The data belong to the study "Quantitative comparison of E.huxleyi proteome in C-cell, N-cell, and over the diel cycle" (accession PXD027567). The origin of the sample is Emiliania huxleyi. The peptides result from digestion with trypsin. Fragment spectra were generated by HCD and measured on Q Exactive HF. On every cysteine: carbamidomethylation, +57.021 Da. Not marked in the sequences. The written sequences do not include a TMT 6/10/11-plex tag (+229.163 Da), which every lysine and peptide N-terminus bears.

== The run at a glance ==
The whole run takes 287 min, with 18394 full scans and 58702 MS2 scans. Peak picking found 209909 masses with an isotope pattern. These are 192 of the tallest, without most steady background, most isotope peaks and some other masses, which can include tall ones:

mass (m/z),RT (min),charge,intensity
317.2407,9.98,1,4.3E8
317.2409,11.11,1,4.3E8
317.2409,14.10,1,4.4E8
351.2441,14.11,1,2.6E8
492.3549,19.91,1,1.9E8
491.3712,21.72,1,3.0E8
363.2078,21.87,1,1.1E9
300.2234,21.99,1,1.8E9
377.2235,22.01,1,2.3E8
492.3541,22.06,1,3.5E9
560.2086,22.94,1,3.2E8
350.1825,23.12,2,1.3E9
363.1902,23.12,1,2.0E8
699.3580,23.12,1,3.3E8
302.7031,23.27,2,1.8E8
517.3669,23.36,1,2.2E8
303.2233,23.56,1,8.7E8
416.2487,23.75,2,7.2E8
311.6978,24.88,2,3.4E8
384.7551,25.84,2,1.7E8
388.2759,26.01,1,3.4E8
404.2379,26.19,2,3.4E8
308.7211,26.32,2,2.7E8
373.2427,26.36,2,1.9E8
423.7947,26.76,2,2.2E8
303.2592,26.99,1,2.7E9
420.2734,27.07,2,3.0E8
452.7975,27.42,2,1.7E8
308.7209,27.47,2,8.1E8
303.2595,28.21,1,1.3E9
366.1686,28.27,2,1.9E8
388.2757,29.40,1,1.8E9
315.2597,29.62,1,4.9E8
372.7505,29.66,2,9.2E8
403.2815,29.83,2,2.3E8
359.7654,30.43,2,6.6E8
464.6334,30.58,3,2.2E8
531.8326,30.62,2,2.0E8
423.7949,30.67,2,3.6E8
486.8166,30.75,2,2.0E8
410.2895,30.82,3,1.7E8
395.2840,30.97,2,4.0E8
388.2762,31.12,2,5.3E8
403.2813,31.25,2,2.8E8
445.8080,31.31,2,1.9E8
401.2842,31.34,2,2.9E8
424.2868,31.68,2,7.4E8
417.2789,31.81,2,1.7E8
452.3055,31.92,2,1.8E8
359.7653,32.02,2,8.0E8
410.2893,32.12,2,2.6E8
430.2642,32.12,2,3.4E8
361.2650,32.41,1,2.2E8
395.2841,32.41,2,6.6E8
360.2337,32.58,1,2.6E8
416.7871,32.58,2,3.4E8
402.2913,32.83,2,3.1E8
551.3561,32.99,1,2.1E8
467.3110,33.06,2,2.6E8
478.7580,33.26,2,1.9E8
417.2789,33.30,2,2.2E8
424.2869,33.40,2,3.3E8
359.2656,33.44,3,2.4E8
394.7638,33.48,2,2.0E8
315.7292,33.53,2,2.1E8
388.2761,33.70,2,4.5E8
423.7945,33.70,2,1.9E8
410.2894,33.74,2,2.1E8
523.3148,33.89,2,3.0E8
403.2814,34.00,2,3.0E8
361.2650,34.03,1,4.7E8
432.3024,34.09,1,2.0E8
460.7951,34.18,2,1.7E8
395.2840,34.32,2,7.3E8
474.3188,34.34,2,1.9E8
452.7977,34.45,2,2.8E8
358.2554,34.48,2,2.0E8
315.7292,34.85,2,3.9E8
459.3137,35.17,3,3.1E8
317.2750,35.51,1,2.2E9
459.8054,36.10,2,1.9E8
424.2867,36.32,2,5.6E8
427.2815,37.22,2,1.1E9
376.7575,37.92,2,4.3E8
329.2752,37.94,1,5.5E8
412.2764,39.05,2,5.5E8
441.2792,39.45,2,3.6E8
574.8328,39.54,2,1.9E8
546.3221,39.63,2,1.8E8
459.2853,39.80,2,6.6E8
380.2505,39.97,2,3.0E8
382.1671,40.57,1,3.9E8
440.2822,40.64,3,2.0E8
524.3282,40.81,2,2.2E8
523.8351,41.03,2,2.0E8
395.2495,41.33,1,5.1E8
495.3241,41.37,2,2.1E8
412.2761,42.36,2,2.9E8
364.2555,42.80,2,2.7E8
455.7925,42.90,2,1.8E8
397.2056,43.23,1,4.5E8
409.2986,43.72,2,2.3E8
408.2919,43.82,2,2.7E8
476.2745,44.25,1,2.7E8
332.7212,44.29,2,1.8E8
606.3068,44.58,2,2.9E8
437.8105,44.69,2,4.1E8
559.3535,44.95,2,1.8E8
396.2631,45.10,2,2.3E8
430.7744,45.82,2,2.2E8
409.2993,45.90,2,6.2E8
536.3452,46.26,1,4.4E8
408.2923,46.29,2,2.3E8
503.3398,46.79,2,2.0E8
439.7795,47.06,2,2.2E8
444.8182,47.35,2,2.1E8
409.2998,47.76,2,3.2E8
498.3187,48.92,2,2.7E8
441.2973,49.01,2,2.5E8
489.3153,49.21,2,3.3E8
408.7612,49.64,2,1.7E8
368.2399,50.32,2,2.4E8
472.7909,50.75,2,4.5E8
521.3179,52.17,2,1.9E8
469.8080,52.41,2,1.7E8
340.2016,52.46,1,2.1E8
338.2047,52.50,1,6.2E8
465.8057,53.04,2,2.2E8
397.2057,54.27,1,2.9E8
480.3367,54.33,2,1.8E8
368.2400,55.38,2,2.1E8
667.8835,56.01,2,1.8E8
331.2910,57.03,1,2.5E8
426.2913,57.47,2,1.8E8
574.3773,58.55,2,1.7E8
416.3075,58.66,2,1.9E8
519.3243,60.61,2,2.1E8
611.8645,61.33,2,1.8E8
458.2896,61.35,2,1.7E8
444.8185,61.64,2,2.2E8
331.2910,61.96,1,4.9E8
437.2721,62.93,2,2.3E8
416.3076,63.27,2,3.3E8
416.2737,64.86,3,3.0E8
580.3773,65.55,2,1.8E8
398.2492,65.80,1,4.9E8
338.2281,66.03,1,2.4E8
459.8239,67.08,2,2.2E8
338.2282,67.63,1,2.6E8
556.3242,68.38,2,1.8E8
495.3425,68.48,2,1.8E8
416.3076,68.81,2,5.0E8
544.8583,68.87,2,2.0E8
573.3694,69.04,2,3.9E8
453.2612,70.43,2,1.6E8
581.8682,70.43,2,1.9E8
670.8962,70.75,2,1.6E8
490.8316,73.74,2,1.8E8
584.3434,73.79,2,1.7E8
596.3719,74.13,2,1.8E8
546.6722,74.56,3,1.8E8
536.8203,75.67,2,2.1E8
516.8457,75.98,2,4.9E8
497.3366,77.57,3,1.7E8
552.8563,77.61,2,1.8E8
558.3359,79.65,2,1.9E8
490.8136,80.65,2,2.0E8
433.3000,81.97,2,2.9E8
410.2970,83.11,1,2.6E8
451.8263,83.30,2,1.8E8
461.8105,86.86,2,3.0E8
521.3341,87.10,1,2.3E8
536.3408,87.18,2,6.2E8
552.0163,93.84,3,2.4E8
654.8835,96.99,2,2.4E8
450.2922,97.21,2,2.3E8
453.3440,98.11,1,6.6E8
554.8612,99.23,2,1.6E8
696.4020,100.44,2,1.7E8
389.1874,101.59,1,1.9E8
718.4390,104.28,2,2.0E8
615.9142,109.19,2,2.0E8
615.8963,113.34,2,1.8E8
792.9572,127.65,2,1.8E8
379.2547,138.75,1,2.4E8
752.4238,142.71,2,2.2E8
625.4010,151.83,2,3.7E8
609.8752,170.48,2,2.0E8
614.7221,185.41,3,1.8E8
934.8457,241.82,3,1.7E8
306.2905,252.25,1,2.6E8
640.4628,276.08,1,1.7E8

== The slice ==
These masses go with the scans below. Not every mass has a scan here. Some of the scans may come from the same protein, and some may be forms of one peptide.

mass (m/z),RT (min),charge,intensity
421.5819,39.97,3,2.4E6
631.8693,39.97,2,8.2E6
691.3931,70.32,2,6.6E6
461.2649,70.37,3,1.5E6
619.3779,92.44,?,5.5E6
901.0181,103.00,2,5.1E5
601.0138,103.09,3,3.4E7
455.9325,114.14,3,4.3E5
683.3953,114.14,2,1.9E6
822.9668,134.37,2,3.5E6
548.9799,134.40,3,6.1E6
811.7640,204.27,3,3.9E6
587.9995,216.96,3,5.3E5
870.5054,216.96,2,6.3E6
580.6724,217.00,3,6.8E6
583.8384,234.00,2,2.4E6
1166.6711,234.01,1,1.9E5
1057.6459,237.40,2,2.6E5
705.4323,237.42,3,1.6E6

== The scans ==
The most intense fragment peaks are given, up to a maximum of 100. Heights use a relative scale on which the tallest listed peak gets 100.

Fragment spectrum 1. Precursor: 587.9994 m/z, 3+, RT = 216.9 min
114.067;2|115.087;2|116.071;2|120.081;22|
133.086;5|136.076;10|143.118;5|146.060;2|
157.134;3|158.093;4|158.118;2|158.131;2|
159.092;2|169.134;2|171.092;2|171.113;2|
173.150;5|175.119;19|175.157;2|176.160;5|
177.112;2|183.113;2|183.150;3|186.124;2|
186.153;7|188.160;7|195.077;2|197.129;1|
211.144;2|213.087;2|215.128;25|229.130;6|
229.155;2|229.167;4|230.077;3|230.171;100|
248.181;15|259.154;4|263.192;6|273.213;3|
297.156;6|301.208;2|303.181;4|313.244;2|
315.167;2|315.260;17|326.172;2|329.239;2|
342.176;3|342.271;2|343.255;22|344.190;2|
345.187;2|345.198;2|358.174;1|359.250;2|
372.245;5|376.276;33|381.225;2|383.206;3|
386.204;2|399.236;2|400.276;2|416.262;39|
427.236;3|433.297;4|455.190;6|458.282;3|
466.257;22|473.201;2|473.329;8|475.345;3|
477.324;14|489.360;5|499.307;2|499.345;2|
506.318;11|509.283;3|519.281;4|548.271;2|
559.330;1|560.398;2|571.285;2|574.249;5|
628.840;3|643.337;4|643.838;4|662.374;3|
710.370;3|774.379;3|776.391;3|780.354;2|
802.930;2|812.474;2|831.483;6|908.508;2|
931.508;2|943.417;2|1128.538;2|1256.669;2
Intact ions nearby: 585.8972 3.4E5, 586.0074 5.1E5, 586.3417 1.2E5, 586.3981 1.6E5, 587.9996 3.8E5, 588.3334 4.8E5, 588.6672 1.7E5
Candidate: IYPLDAVFDTK + a sodium ion in place of a proton (+21.982 Da) (site open)
Assignment confidence: 0.90
Ions assigned: Imm-F at 120.081, Imm-Y at 136.076, cleaved tag at 230.171, a1 at 315.260, int(PLD) at 326.172, b1 at 343.255, y1-NH3 at 359.250, y1 at 376.276, int(AVFD(+21.98)) at 455.190, y6²⁺ at 466.257, y2 at 477.324, b2 at 506.318, y9²⁺ at 628.840, y10²⁺ at 710.370, b5 at 831.483, y6 at 931.508, y9 at 1256.669

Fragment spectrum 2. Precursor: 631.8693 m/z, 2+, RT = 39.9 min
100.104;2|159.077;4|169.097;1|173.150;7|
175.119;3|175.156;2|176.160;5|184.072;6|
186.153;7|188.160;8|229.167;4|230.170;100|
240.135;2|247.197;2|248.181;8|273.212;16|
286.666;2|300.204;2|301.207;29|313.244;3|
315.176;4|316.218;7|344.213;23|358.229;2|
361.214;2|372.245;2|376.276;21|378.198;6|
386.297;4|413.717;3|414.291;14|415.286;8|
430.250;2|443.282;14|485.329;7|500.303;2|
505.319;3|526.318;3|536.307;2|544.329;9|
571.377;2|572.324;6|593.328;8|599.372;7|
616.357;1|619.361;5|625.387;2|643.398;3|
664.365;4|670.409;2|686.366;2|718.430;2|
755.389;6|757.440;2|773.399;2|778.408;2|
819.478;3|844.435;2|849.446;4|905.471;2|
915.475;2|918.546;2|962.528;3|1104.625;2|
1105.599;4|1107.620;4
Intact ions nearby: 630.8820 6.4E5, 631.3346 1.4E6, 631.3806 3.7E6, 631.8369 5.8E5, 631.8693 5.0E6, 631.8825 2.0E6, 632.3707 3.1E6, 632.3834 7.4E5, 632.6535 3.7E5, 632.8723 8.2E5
Candidate: ALANAGCK
Assignment confidence: 0.99
Ions assigned: cleaved tag at 230.170, a1 at 273.212, b1 at 301.207, y1 at 376.276, a2 at 386.297, b2 at 414.291, b3 at 485.329, y2 at 536.307, a4 at 571.377, y3 at 593.328, b4 at 599.372, y4 at 664.365, b5 at 670.409, y5 at 778.408, y6 at 849.446, y7 at 962.528
Probable co-eluting peptide: NVTVNEK (2+), giving b2 at 443.282, y2 at 505.319, b3 at 544.329, y3 at 619.361, b4 at 643.398, y4 at 718.430, b5 at 757.440, y5 at 819.478, y6 at 918.546

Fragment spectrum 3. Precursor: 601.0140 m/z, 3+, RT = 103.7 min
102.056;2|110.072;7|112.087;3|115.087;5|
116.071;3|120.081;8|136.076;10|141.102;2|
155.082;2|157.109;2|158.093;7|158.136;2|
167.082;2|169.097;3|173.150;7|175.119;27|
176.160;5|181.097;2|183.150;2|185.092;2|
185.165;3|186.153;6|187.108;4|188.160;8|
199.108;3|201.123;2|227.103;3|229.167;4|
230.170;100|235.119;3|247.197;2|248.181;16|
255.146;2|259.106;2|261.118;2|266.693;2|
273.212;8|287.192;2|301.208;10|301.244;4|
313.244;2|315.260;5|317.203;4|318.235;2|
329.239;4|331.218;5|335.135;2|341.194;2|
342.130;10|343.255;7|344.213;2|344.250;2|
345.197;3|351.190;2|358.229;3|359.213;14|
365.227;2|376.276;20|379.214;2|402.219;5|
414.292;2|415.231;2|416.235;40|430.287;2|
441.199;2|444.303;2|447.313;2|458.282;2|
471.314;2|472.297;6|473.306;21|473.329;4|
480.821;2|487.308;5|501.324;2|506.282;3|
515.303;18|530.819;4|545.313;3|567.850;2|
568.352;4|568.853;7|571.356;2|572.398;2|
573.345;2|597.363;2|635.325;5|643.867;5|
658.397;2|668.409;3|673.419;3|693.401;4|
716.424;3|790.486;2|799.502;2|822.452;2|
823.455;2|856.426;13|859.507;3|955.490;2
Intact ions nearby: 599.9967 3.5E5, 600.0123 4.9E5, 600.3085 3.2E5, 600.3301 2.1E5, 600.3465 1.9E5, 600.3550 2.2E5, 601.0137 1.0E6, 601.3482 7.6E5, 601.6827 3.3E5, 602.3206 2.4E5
Candidate: ADVPEDVLSNKR
Assignment confidence: 0.99
Ions assigned: Imm-E at 102.056, Imm-R-NH3 at 112.087, y1-H2O at 157.109, y1-NH3 at 158.093, y1 at 175.119, cleaved tag at 230.170, y2²⁺ at 266.693, a1 at 273.212, b1 at 301.208, int(PED) at 342.130, y4-H2O²⁺ at 358.229, b2 at 416.235, int(DVPE) at 441.199, y6²⁺ at 473.306, a3 at 487.308, b3 at 515.303, y7²⁺ at 530.819, y9²⁺ at 643.867, y10²⁺ at 693.401, y4-NH3 at 716.424, b6 at 856.426, b7 at 955.490

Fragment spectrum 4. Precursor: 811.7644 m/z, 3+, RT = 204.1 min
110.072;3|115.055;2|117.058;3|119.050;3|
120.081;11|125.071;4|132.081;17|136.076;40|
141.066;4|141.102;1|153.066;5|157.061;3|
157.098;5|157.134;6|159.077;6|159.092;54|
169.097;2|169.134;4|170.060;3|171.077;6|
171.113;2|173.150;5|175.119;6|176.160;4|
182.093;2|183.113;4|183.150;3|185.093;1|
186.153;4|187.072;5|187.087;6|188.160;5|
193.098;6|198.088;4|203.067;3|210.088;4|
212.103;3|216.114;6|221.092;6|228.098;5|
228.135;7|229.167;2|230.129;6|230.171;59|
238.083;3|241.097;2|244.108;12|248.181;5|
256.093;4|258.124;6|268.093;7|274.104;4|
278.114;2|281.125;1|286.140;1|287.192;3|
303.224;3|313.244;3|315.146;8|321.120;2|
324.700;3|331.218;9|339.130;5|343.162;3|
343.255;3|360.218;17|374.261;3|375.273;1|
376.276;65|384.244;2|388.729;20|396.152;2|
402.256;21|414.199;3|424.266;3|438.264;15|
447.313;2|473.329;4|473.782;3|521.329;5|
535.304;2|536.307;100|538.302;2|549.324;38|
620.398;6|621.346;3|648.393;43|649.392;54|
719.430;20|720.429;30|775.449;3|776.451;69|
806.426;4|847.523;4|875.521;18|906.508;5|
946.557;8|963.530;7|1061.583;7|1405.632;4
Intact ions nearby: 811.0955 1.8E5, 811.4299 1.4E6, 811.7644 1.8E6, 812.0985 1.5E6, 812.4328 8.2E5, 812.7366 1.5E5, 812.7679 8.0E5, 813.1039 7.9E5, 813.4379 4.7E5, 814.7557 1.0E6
Candidate: TAFVAGVADSTGYGWAICK isolated at M+1
Assignment confidence: 0.99
Ions assigned: Imm-F at 120.081, Imm-Y at 136.076, int(TG-H2O) at 141.066, int(GV) at 157.098, int(TG) at 159.077, Imm-W at 159.092, int(VA) at 171.113, int(AD) at 187.072, int(GY-CO) at 193.098, int(DS) at 203.067, int(GW-CO) at 216.114, int(GY) at 221.092, int(VAG) at 228.135, int(WA-CO) at 230.129, cleaved tag at 230.171, int(GW) at 244.108, int(ADS-H2O) at 256.093, int(WA) at 258.124, int(ADS) at 274.104, int(GYG) at 278.114, int(VAD) at 286.140, a1 at 303.224, int(GWA) at 315.146, b1 at 331.218, int(GVAD) at 343.162, a2 at 374.261, y1 at 376.276, b2-H2O at 384.244, b2 at 402.256, a3 at 521.329, y2 at 536.307, b3 at 549.324, a4 at 620.398, b4 at 648.393, y3 at 649.392, b5 at 719.430, y4 at 720.429, b6 at 776.451, a7 at 847.523, b7 at 875.521, y5 at 906.508, b8 at 946.557, y6 at 963.530, b9 at 1061.583

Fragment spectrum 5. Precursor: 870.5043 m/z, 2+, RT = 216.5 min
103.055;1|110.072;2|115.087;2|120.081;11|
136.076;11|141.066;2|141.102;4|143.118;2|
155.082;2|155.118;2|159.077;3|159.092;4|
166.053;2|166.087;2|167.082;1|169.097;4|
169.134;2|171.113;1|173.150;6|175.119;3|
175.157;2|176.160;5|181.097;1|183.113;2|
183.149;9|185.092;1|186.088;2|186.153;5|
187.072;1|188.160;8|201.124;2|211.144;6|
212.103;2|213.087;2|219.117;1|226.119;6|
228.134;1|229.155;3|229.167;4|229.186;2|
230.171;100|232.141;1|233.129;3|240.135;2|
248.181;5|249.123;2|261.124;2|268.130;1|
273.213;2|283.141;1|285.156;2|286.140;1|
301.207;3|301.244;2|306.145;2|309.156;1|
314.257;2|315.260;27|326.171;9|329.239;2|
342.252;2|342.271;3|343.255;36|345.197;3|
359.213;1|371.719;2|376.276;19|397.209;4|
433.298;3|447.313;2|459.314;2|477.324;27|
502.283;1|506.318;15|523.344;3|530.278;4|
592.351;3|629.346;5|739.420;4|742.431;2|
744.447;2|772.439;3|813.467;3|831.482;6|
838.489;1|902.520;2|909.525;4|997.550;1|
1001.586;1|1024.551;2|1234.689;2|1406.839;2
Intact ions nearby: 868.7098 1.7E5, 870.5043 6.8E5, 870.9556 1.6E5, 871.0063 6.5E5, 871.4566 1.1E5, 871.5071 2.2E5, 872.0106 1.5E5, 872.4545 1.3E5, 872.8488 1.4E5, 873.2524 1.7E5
Relative to scan 1, this peptide measures about 21.98 Da lighter. Recurring here: scan 1's b1, b2, b5, y1 and y2. Shifted by that mass: scan 1's y6 to 909.525, y9 to 1234.689.
Candidate: IYPLDAVFDTK
Assignment confidence: 0.99
Ions assigned: Imm-F at 120.081, Imm-Y at 136.076, cleaved tag at 230.171, int(DAV) at 286.140, a1 at 315.260, int(PLD) at 326.171, b1 at 343.255, y1 at 376.276, int(PLDA) at 397.209, y2-H2O at 459.314, y2 at 477.324, b2 at 506.318, y3 at 592.351, y4 at 739.420, b5-H2O at 813.467, b5 at 831.482, y5 at 838.489, b6 at 902.520, y6 at 909.525, b7 at 1001.586, y7 at 1024.551, y9 at 1234.689

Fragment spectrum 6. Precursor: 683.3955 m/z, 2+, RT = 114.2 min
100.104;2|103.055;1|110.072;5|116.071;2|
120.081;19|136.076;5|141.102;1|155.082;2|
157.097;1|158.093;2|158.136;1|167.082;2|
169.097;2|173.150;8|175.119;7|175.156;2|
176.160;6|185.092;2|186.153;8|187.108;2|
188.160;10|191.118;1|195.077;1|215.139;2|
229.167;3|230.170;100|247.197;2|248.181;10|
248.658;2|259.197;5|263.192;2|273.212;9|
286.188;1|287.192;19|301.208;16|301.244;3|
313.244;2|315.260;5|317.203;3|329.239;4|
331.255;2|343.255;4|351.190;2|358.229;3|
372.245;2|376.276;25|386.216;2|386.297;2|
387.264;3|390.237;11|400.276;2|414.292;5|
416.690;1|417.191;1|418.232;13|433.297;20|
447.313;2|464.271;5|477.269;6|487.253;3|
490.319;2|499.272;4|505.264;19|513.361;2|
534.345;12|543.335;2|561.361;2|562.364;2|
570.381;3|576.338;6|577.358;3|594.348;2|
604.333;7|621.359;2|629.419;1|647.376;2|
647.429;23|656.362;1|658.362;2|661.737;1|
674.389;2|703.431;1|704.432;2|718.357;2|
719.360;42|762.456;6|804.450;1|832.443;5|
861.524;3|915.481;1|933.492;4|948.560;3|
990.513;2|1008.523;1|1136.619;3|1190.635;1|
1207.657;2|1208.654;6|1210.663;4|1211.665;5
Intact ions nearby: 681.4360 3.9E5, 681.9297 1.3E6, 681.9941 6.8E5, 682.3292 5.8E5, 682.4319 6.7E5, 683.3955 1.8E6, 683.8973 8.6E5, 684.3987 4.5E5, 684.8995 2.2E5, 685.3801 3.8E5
Candidate: GMSVDLTGK
Assignment confidence: 0.99
Ions assigned: cleaved tag at 230.170, a1 at 259.197, b1 at 287.192, y1 at 376.276, a2 at 390.237, b2 at 418.232, y2 at 433.297, a3 at 477.269, b3-H2O at 487.253, b3 at 505.264, y3 at 534.345, a4 at 576.338, b4 at 604.333, y4-H2O at 629.419, y4 at 647.429, precursor-H2O²⁺ at 674.389, b5 at 719.360, y5 at 762.456, a6 at 804.450, b6 at 832.443, y6 at 861.524, b7-H2O at 915.481, b7 at 933.492, y7 at 948.560, b8 at 990.513

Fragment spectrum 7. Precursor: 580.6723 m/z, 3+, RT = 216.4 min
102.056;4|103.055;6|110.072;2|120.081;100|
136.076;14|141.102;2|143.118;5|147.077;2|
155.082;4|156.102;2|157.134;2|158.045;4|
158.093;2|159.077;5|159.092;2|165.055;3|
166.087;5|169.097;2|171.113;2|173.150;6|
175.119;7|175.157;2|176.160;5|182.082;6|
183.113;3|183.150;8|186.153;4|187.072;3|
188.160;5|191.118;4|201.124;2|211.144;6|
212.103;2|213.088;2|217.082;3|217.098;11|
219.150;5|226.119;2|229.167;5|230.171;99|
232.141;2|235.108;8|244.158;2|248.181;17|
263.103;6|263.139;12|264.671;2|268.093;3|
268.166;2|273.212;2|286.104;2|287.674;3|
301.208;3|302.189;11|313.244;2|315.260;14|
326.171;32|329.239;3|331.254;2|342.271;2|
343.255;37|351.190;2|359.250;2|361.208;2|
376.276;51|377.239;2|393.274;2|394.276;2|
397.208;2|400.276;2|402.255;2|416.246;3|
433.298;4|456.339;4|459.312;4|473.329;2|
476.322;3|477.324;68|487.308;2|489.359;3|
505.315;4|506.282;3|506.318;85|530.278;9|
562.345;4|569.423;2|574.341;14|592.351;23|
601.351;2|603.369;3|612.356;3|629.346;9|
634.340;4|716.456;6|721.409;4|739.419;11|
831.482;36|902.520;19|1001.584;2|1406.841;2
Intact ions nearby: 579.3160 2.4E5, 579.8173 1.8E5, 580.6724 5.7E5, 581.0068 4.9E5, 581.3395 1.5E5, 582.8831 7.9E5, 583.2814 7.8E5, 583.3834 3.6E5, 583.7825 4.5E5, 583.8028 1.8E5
Same neutral mass as scan 5, in a different charge state and at about the same time. Recurring here: that scan's b2, b5, b6, b7, y1, y2, y3 and y4.
Candidate: IYPLDAVFDTK
Assignment confidence: 0.99
Ions assigned: Imm-F at 120.081, Imm-Y at 136.076, int(AV-CO) at 143.118, int(DA-CO) at 159.077, int(AV) at 171.113, int(PL-CO) at 183.150, int(DA) at 187.072, int(PL) at 211.144, int(DT) at 217.082, cleaved tag at 230.171, int(FD-CO) at 235.108, int(FD) at 263.103, y3-H2O²⁺ at 287.674, a1 at 315.260, int(PLD) at 326.171, b1 at 343.255, y1-NH3 at 359.250, y4-H2O²⁺ at 361.208, y1 at 376.276, int(PLDA) at 397.208, y2-H2O at 459.312, y2 at 477.324, b2 at 506.318, y3-H2O at 574.341, y3 at 592.351, b3 at 603.369, b4 at 716.456, y4-H2O at 721.409, y4 at 739.419, b5 at 831.482, b6 at 902.520, b7 at 1001.584

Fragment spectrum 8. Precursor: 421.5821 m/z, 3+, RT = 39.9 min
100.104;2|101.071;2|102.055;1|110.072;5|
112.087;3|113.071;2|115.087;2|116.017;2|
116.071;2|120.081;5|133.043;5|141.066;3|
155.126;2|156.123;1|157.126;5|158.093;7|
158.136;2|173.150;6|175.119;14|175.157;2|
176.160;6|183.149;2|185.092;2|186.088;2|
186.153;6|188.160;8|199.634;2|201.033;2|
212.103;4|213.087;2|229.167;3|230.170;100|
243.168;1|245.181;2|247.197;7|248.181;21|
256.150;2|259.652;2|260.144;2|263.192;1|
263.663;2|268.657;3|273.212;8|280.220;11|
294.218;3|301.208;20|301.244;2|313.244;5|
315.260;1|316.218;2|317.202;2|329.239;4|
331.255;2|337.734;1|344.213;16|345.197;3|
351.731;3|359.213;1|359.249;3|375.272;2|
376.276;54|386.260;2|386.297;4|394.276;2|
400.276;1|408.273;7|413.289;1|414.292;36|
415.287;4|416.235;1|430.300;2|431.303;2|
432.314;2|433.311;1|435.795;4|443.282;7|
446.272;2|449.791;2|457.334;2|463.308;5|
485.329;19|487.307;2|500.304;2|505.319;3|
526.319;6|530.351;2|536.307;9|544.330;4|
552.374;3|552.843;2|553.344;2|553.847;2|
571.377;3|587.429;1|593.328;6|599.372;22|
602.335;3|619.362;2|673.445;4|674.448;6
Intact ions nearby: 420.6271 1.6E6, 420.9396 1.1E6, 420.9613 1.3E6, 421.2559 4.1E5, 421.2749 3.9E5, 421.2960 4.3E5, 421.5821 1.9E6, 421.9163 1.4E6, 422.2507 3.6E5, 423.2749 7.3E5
Same neutral mass as scan 2, at another charge and at about the same time. Recurring here: scan 2's b1, b2, b3, b4, y1, y2 and y3.
Candidate: ALANAGCK
Assignment confidence: 0.99
Ions assigned: Imm-C(cam) at 133.043, cleaved tag at 230.170, y2-NH3²⁺ at 260.144, y2²⁺ at 268.657, a1 at 273.212, b1 at 301.208, y1-NH3 at 359.249, y1 at 376.276, a2 at 386.297, b2 at 414.292, a3 at 457.334, b3 at 485.329, y2 at 536.307, a4 at 571.377, y3 at 593.328, b4 at 599.372

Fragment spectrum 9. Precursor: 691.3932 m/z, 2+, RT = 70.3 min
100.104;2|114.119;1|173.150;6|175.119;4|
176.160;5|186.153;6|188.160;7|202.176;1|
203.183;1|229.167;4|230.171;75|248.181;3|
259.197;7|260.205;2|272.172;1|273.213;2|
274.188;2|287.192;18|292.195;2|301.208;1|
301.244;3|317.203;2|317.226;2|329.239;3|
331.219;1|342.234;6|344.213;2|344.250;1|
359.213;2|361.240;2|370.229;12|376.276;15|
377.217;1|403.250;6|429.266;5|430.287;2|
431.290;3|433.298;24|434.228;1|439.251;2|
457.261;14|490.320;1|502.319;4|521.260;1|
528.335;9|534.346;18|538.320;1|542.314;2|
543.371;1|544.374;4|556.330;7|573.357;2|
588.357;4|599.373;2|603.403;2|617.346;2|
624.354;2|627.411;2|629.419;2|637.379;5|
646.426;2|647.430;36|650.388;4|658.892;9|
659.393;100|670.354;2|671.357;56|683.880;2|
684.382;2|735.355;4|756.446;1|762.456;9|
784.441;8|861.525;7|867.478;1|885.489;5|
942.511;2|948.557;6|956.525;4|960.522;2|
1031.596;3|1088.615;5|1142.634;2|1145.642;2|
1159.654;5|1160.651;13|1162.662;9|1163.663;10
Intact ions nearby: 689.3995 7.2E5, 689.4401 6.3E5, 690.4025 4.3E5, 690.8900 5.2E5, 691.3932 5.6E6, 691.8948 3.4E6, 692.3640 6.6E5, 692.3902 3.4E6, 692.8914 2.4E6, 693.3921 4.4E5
Against scan 6, this peptide measures about 16.00 Da heavier. Recurring here: scan 6's b1, y1, y2, y3, y4, y5, y6 and y7. Moved by the same mass: scan 6's b2 to 434.228, b3 to 521.260, b5 to 735.355.
Candidate: GM(+15.99)SVDLTGK
Assignment confidence: 0.99
Ions assigned: cleaved tag at 230.171, a1 at 259.197, b1 at 287.192, b2-CH4SO at 370.229, y1 at 376.276, y2 at 433.298, b2 at 434.228, b3-CH4SO at 457.261, b3 at 521.260, y3 at 534.346, b4-CH4SO at 556.330, y4-H2O at 629.419, y4 at 647.430, precursor-CH4SO²⁺ at 659.393, b5-CH4SO at 671.357, b5 at 735.355, y5 at 762.456, b6-CH4SO at 784.441, y6 at 861.525, b7-CH4SO at 885.489, b8-CH4SO at 942.511, y7 at 948.557, y8-CH4SO at 1031.596

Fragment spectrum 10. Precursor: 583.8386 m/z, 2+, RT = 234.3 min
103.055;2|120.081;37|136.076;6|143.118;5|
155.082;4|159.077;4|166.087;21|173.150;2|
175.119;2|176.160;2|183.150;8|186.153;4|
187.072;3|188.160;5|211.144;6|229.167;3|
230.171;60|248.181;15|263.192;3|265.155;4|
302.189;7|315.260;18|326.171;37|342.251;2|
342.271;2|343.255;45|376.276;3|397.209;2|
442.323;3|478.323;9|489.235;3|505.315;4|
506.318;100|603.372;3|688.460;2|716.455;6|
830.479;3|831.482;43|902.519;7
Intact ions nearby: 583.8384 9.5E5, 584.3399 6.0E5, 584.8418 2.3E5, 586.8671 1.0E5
Relative to scan 5, this peptide measures about 573.33 Da lighter. Shared peaks include that scan's b1, b2, b5 and b6. Moved by the same mass: that scan's y4 to 166.087 (y1 here), y5 to 265.155 (y2 here).
Candidate: IYPLDAVF
Assignment confidence: 0.99
Ions assigned: Imm-F at 120.081, Imm-Y at 136.076, int(DA-CO) at 159.077, y1 at 166.087, int(PL-CO) at 183.150, int(DA) at 187.072, int(PL) at 211.144, cleaved tag at 230.171, y2 at 265.155, a1 at 315.260, int(PLD) at 326.171, b1 at 343.255, int(PLDA) at 397.209, a2 at 478.323, int(YPLD) at 489.235, b2 at 506.318, b3 at 603.372, a4 at 688.460, b4 at 716.455, b5 at 831.482, b6 at 902.519

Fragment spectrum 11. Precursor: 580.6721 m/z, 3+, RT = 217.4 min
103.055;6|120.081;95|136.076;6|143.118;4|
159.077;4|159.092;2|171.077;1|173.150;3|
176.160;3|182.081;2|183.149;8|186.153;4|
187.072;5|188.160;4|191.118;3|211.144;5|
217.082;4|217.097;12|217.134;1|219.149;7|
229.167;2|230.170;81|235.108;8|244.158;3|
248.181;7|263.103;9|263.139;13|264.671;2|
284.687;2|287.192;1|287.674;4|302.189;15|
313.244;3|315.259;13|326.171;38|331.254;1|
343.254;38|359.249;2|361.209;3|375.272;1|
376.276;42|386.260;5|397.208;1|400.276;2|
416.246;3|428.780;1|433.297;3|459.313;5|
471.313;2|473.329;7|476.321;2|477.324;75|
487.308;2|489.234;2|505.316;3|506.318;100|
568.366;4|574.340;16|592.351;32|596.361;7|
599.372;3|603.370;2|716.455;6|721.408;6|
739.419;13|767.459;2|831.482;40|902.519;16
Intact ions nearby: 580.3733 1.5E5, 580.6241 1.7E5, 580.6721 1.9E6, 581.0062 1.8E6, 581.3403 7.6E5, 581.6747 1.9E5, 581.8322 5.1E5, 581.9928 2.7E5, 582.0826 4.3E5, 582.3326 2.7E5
The same neutral mass as scan 5, at another charge. The peaks in common include scan 5's b1, b2, b5, b6, y1, y2, y3 and y4.
Candidate: IYPLDAVFDTK
Assignment confidence: 0.99
Ions assigned: Imm-F at 120.081, Imm-Y at 136.076, int(DA-CO) at 159.077, int(PL-CO) at 183.149, int(DA) at 187.072, int(PL) at 211.144, int(DT) at 217.082, cleaved tag at 230.170, int(FD-CO) at 235.108, int(FD) at 263.103, y3-H2O²⁺ at 287.674, a1 at 315.259, int(PLD) at 326.171, b1 at 343.254, y1-NH3 at 359.249, y4-H2O²⁺ at 361.209, y1 at 376.276, int(PLDA) at 397.208, y2-H2O at 459.313, y2 at 477.324, int(YPLD) at 489.234, b2 at 506.318, y3-H2O at 574.340, y3 at 592.351, b3 at 603.370, b4 at 716.455, y4-H2O at 721.408, y4 at 739.419, b5 at 831.482, b6 at 902.519

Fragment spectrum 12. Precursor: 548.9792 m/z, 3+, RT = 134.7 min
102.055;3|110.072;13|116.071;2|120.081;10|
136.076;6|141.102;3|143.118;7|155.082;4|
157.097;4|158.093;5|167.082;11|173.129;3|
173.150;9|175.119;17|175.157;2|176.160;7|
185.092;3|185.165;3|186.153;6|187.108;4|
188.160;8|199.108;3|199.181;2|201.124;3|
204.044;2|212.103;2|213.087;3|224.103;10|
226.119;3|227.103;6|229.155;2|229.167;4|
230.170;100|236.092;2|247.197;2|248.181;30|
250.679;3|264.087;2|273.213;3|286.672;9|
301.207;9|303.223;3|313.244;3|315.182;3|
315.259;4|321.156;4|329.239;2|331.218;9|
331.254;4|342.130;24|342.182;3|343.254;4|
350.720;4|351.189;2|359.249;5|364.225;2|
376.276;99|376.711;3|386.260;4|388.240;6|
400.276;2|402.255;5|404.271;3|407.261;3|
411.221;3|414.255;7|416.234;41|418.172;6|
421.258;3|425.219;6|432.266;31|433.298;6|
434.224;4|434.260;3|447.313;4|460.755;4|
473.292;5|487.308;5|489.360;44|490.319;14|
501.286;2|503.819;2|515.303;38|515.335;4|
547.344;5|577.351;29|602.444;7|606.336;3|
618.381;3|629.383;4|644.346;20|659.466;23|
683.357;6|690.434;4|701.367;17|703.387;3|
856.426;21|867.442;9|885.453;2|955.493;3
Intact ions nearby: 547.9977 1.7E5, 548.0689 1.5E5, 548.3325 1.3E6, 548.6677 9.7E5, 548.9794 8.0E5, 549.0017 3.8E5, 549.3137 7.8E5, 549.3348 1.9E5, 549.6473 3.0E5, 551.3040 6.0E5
Against scan 3, this peptide measures about 156.10 Da lighter. Recurring here: that scan's b1, b2, b3, b6 and b7.
Candidate: ADVPEDVLSNK
Assignment confidence: 0.98
Ions assigned: Imm-E at 102.055, cleaved tag at 230.170, a1 at 273.213, b1 at 301.207, int(PED) at 342.130, y1-NH3 at 359.249, y1 at 376.276, a2 at 388.240, b2 at 416.234, y2-NH3 at 473.292, a3 at 487.308, y2 at 490.319, b3 at 515.303, y3 at 577.351, y4 at 690.434, b6 at 856.426, b7 at 955.493
Probable co-eluting peptide: TTPDGPSVGLLK (3+), giving b2 at 432.266, y2 at 489.360, y3 at 602.444, b4 at 644.346, y4 at 659.466, b5 at 701.367, b7 at 885.453

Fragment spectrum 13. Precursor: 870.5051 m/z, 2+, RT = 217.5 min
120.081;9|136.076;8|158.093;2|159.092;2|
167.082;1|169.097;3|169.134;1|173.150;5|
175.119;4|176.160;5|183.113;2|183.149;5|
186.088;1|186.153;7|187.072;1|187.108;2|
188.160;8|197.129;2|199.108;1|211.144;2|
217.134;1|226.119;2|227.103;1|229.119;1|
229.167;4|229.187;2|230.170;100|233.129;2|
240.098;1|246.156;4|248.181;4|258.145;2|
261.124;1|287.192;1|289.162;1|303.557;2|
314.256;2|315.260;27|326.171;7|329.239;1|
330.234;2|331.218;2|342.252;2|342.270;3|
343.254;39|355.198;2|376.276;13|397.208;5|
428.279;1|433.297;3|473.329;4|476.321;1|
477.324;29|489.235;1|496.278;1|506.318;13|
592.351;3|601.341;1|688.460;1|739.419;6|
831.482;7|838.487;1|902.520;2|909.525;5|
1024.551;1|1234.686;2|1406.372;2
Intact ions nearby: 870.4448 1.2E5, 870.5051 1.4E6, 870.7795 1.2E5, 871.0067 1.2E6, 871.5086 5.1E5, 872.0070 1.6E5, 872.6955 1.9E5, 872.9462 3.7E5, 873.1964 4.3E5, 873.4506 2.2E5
Same neutral mass as scan 7, at another charge. Recurring here: scan 7's b1, b2, b5, b6, y1, y2, y3 and y4.
Candidate: IYPLDAVFDTK
Assignment confidence: 0.99
Ions assigned: Imm-F at 120.081, Imm-Y at 136.076, int(PL-CO) at 183.149, int(DA) at 187.072, int(PL) at 211.144, int(LD) at 229.119, cleaved tag at 230.170, int(YP-CO) at 233.129, int(YP) at 261.124, a1 at 315.260, int(PLD) at 326.171, b1 at 343.254, y1 at 376.276, int(PLDA) at 397.208, y2 at 477.324, int(YPLD) at 489.235, int(PLDAV) at 496.278, b2 at 506.318, y3 at 592.351, y4 at 739.419, b5 at 831.482, y5 at 838.487, b6 at 902.520, y6 at 909.525, y7 at 1024.551, y9 at 1234.686

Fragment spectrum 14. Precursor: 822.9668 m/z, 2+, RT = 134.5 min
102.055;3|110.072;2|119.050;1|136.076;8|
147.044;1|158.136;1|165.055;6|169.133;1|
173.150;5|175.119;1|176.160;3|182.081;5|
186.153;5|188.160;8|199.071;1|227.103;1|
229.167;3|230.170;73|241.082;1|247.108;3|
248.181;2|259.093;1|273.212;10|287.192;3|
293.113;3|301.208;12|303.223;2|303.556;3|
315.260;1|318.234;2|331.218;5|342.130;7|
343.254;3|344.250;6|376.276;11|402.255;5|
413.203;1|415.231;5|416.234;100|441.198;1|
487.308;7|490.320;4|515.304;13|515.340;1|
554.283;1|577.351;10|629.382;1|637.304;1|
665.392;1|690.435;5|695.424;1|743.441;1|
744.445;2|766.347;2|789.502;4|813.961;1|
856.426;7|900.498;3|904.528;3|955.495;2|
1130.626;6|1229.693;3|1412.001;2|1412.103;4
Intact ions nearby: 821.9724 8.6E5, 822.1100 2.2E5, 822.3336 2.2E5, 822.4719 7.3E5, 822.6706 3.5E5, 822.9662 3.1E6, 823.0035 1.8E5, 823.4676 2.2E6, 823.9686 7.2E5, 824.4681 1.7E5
The same neutral mass as scan 12, at another charge and at about the same time. Shared peaks include scan 12's b2, b3, b6, b7, y1, y2, y3 and y4.
Candidate: ADVPEDVLSNK
Assignment confidence: 0.99
Ions assigned: Imm-E at 102.055, int(PE) at 227.103, cleaved tag at 230.170, a1 at 273.212, b1 at 301.208, int(PED) at 342.130, y1 at 376.276, b2 at 416.234, int(DVPE) at 441.198, a3 at 487.308, y2 at 490.320, b3 at 515.304, int(PEDVL) at 554.283, y3 at 577.351, y4 at 690.435, y5 at 789.502, precursor-H2O²⁺ at 813.961, b6 at 856.426, y6 at 904.528, b7 at 955.495, y8 at 1130.626, y9 at 1229.693

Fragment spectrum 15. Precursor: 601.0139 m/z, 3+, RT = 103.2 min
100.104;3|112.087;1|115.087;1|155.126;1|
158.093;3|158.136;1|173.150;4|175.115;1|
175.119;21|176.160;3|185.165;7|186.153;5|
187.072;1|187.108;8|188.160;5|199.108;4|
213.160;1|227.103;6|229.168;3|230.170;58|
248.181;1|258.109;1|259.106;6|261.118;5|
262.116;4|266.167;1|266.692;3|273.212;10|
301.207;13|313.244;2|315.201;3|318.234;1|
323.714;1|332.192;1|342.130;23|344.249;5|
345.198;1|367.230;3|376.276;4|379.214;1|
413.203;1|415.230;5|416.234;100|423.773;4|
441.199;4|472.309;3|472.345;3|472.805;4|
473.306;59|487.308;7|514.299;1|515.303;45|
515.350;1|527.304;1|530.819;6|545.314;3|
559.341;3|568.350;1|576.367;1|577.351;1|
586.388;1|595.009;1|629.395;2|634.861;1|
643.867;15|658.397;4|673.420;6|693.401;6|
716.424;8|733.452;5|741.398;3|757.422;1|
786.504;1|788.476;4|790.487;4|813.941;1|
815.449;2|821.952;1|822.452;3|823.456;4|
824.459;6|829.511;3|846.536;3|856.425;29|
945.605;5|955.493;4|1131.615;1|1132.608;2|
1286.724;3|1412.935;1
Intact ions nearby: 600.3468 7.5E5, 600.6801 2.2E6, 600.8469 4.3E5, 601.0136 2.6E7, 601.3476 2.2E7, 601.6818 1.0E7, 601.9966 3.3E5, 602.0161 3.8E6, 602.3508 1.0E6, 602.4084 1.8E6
The same precursor as scan 3. Recurring here: scan 3's b6, b7, y1, y2²⁺, y6²⁺, y7²⁺, y9²⁺ and y10²⁺.
Candidate: ADVPEDVLSNKR
Assignment confidence: 0.99
Ions assigned: Imm-R-NH3 at 112.087, y1-NH3 at 158.093, y1 at 175.119, int(VL-CO) at 185.165, int(PE-CO) at 199.108, int(VL) at 213.160, int(PE) at 227.103, cleaved tag at 230.170, y2²⁺ at 266.692, a1 at 273.212, b1 at 301.207, y3-NH3²⁺ at 315.201, y3²⁺ at 323.714, int(PED) at 342.130, y4²⁺ at 367.230, b2 at 416.234, y5²⁺ at 423.773, int(DVPE) at 441.199, int(NK) at 472.309, y6²⁺ at 473.306, a3 at 487.308, b3 at 515.303, y2-NH3 at 515.350, y7²⁺ at 530.819, int(SNK) at 559.341, precursor-H2O³⁺ at 595.009, y3-NH3 at 629.395, y9-H2O²⁺ at 634.861, y9²⁺ at 643.867, y10²⁺ at 693.401, y4-NH3 at 716.424, y4 at 733.452, b5 at 741.398, y5-NH3 at 829.511, y5 at 846.536, b6 at 856.425, y6 at 945.605, b7 at 955.493, y9 at 1286.724

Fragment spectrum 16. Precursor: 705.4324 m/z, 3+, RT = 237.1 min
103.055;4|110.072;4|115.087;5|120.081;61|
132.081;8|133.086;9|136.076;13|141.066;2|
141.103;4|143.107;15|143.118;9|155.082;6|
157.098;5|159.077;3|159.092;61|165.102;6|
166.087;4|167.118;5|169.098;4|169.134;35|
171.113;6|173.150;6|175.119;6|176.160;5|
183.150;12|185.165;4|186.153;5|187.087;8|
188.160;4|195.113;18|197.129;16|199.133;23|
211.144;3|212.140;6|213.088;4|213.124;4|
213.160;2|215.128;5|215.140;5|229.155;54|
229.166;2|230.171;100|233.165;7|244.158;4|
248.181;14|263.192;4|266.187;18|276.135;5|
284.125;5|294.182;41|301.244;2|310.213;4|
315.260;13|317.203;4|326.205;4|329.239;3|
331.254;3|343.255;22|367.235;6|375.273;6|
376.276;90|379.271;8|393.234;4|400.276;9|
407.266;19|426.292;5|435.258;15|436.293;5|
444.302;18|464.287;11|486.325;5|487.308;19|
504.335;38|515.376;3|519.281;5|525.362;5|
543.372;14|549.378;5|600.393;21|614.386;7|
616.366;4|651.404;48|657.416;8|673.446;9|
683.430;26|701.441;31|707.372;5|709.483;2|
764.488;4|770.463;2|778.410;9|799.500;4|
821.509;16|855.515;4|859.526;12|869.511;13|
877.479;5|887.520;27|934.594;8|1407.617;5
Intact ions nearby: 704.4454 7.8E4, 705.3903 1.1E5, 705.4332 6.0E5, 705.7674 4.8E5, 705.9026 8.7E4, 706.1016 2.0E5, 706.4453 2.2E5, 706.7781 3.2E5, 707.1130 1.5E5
Candidate: ITVGTWPPVLGIFQK
Assignment confidence: 0.99
Ions assigned: Imm-F at 120.081, int(GT-H2O) at 141.066, int(LG-CO) at 143.118, int(VG) at 157.098, int(GT) at 159.077, Imm-W at 159.092, int(PP-CO) at 167.118, int(PV-CO) at 169.134, int(LG) at 171.113, int(VL-CO) at 185.165, int(PP) at 195.113, int(PV) at 197.129, int(VL) at 213.160, cleaved tag at 230.171, y2-NH3²⁺ at 244.158, int(FQ) at 276.135, int(PPV) at 294.182, int(PVL) at 310.213, a1 at 315.260, y3²⁺ at 326.205, b1 at 343.255, int(PVLG) at 367.235, y1 at 376.276, int(PPVL) at 407.266, b2-H2O at 426.292, b2 at 444.302, int(PPVLG) at 464.287, y2-H2O at 486.325, y2-NH3 at 487.308, y2 at 504.335, a3 at 515.376, b3-H2O at 525.362, b3 at 543.372, b4 at 600.393, y9²⁺ at 614.386, y3 at 651.404, a5 at 673.446, b5-H2O at 683.430, b5 at 701.441, y4 at 764.488, y5 at 821.509, a6 at 859.526, b6-H2O at 869.511, b6 at 887.520, y6 at 934.594

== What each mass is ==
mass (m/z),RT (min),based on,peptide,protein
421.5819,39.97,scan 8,ALANAGCK,Enoyl-ACP reductase (R1DPI9)
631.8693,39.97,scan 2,ALANAGCK,Enoyl-ACP reductase (R1DPI9)
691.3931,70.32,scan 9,GM(+15.99)SVDLTGK,Enoyl-ACP reductase (R1DPI9)
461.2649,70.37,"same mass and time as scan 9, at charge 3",GM(+15.99)SVDLTGK,Enoyl-ACP reductase (R1DPI9)
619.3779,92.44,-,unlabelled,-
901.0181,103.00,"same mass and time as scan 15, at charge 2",ADVPEDVLSNKR,Enoyl-ACP reductase (R1DPI9)
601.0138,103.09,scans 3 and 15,ADVPEDVLSNKR,Enoyl-ACP reductase (R1DPI9)
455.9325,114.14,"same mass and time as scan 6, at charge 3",GMSVDLTGK,Enoyl-ACP reductase (R1DPI9)
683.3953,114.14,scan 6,GMSVDLTGK,Enoyl-ACP reductase (R1DPI9)
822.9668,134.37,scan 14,ADVPEDVLSNK,Enoyl-ACP reductase (R1DPI9)
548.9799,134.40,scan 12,ADVPEDVLSNK,Enoyl-ACP reductase (R1DPI9)
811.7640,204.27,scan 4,TAFVAGVADSTGYGWAICK isolated at M+1,Enoyl-ACP reductase (R1DPI9)
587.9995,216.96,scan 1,"IYPLDAVFDTK and a sodium ion in place of a proton (+21.982 Da), position not fixed by the fragments",Enoyl-ACP reductase (R1DPI9)
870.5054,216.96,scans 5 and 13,IYPLDAVFDTK,Enoyl-ACP reductase (R1DPI9)
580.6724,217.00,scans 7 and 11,IYPLDAVFDTK,Enoyl-ACP reductase (R1DPI9)
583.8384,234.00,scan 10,IYPLDAVF,Enoyl-ACP reductase (R1DPI9)
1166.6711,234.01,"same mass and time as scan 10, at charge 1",IYPLDAVF,Enoyl-ACP reductase (R1DPI9)
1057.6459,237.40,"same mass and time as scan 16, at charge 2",ITVGTWPPVLGIFQK,Enoyl-ACP reductase (R1DPI9)
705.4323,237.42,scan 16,ITVGTWPPVLGIFQK,Enoyl-ACP reductase (R1DPI9)

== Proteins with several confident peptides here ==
- Scans 1, 2, 3, 4, 5, 6, 7, 8, 9, 10, 11, 12, 13, 14, 15 and 16: 8 peptides of Enoyl-ACP reductase (EMIHUDRAFT_462385, R1DPI9). These scans cover residues 44-94 and 120-142 of its 352 residues.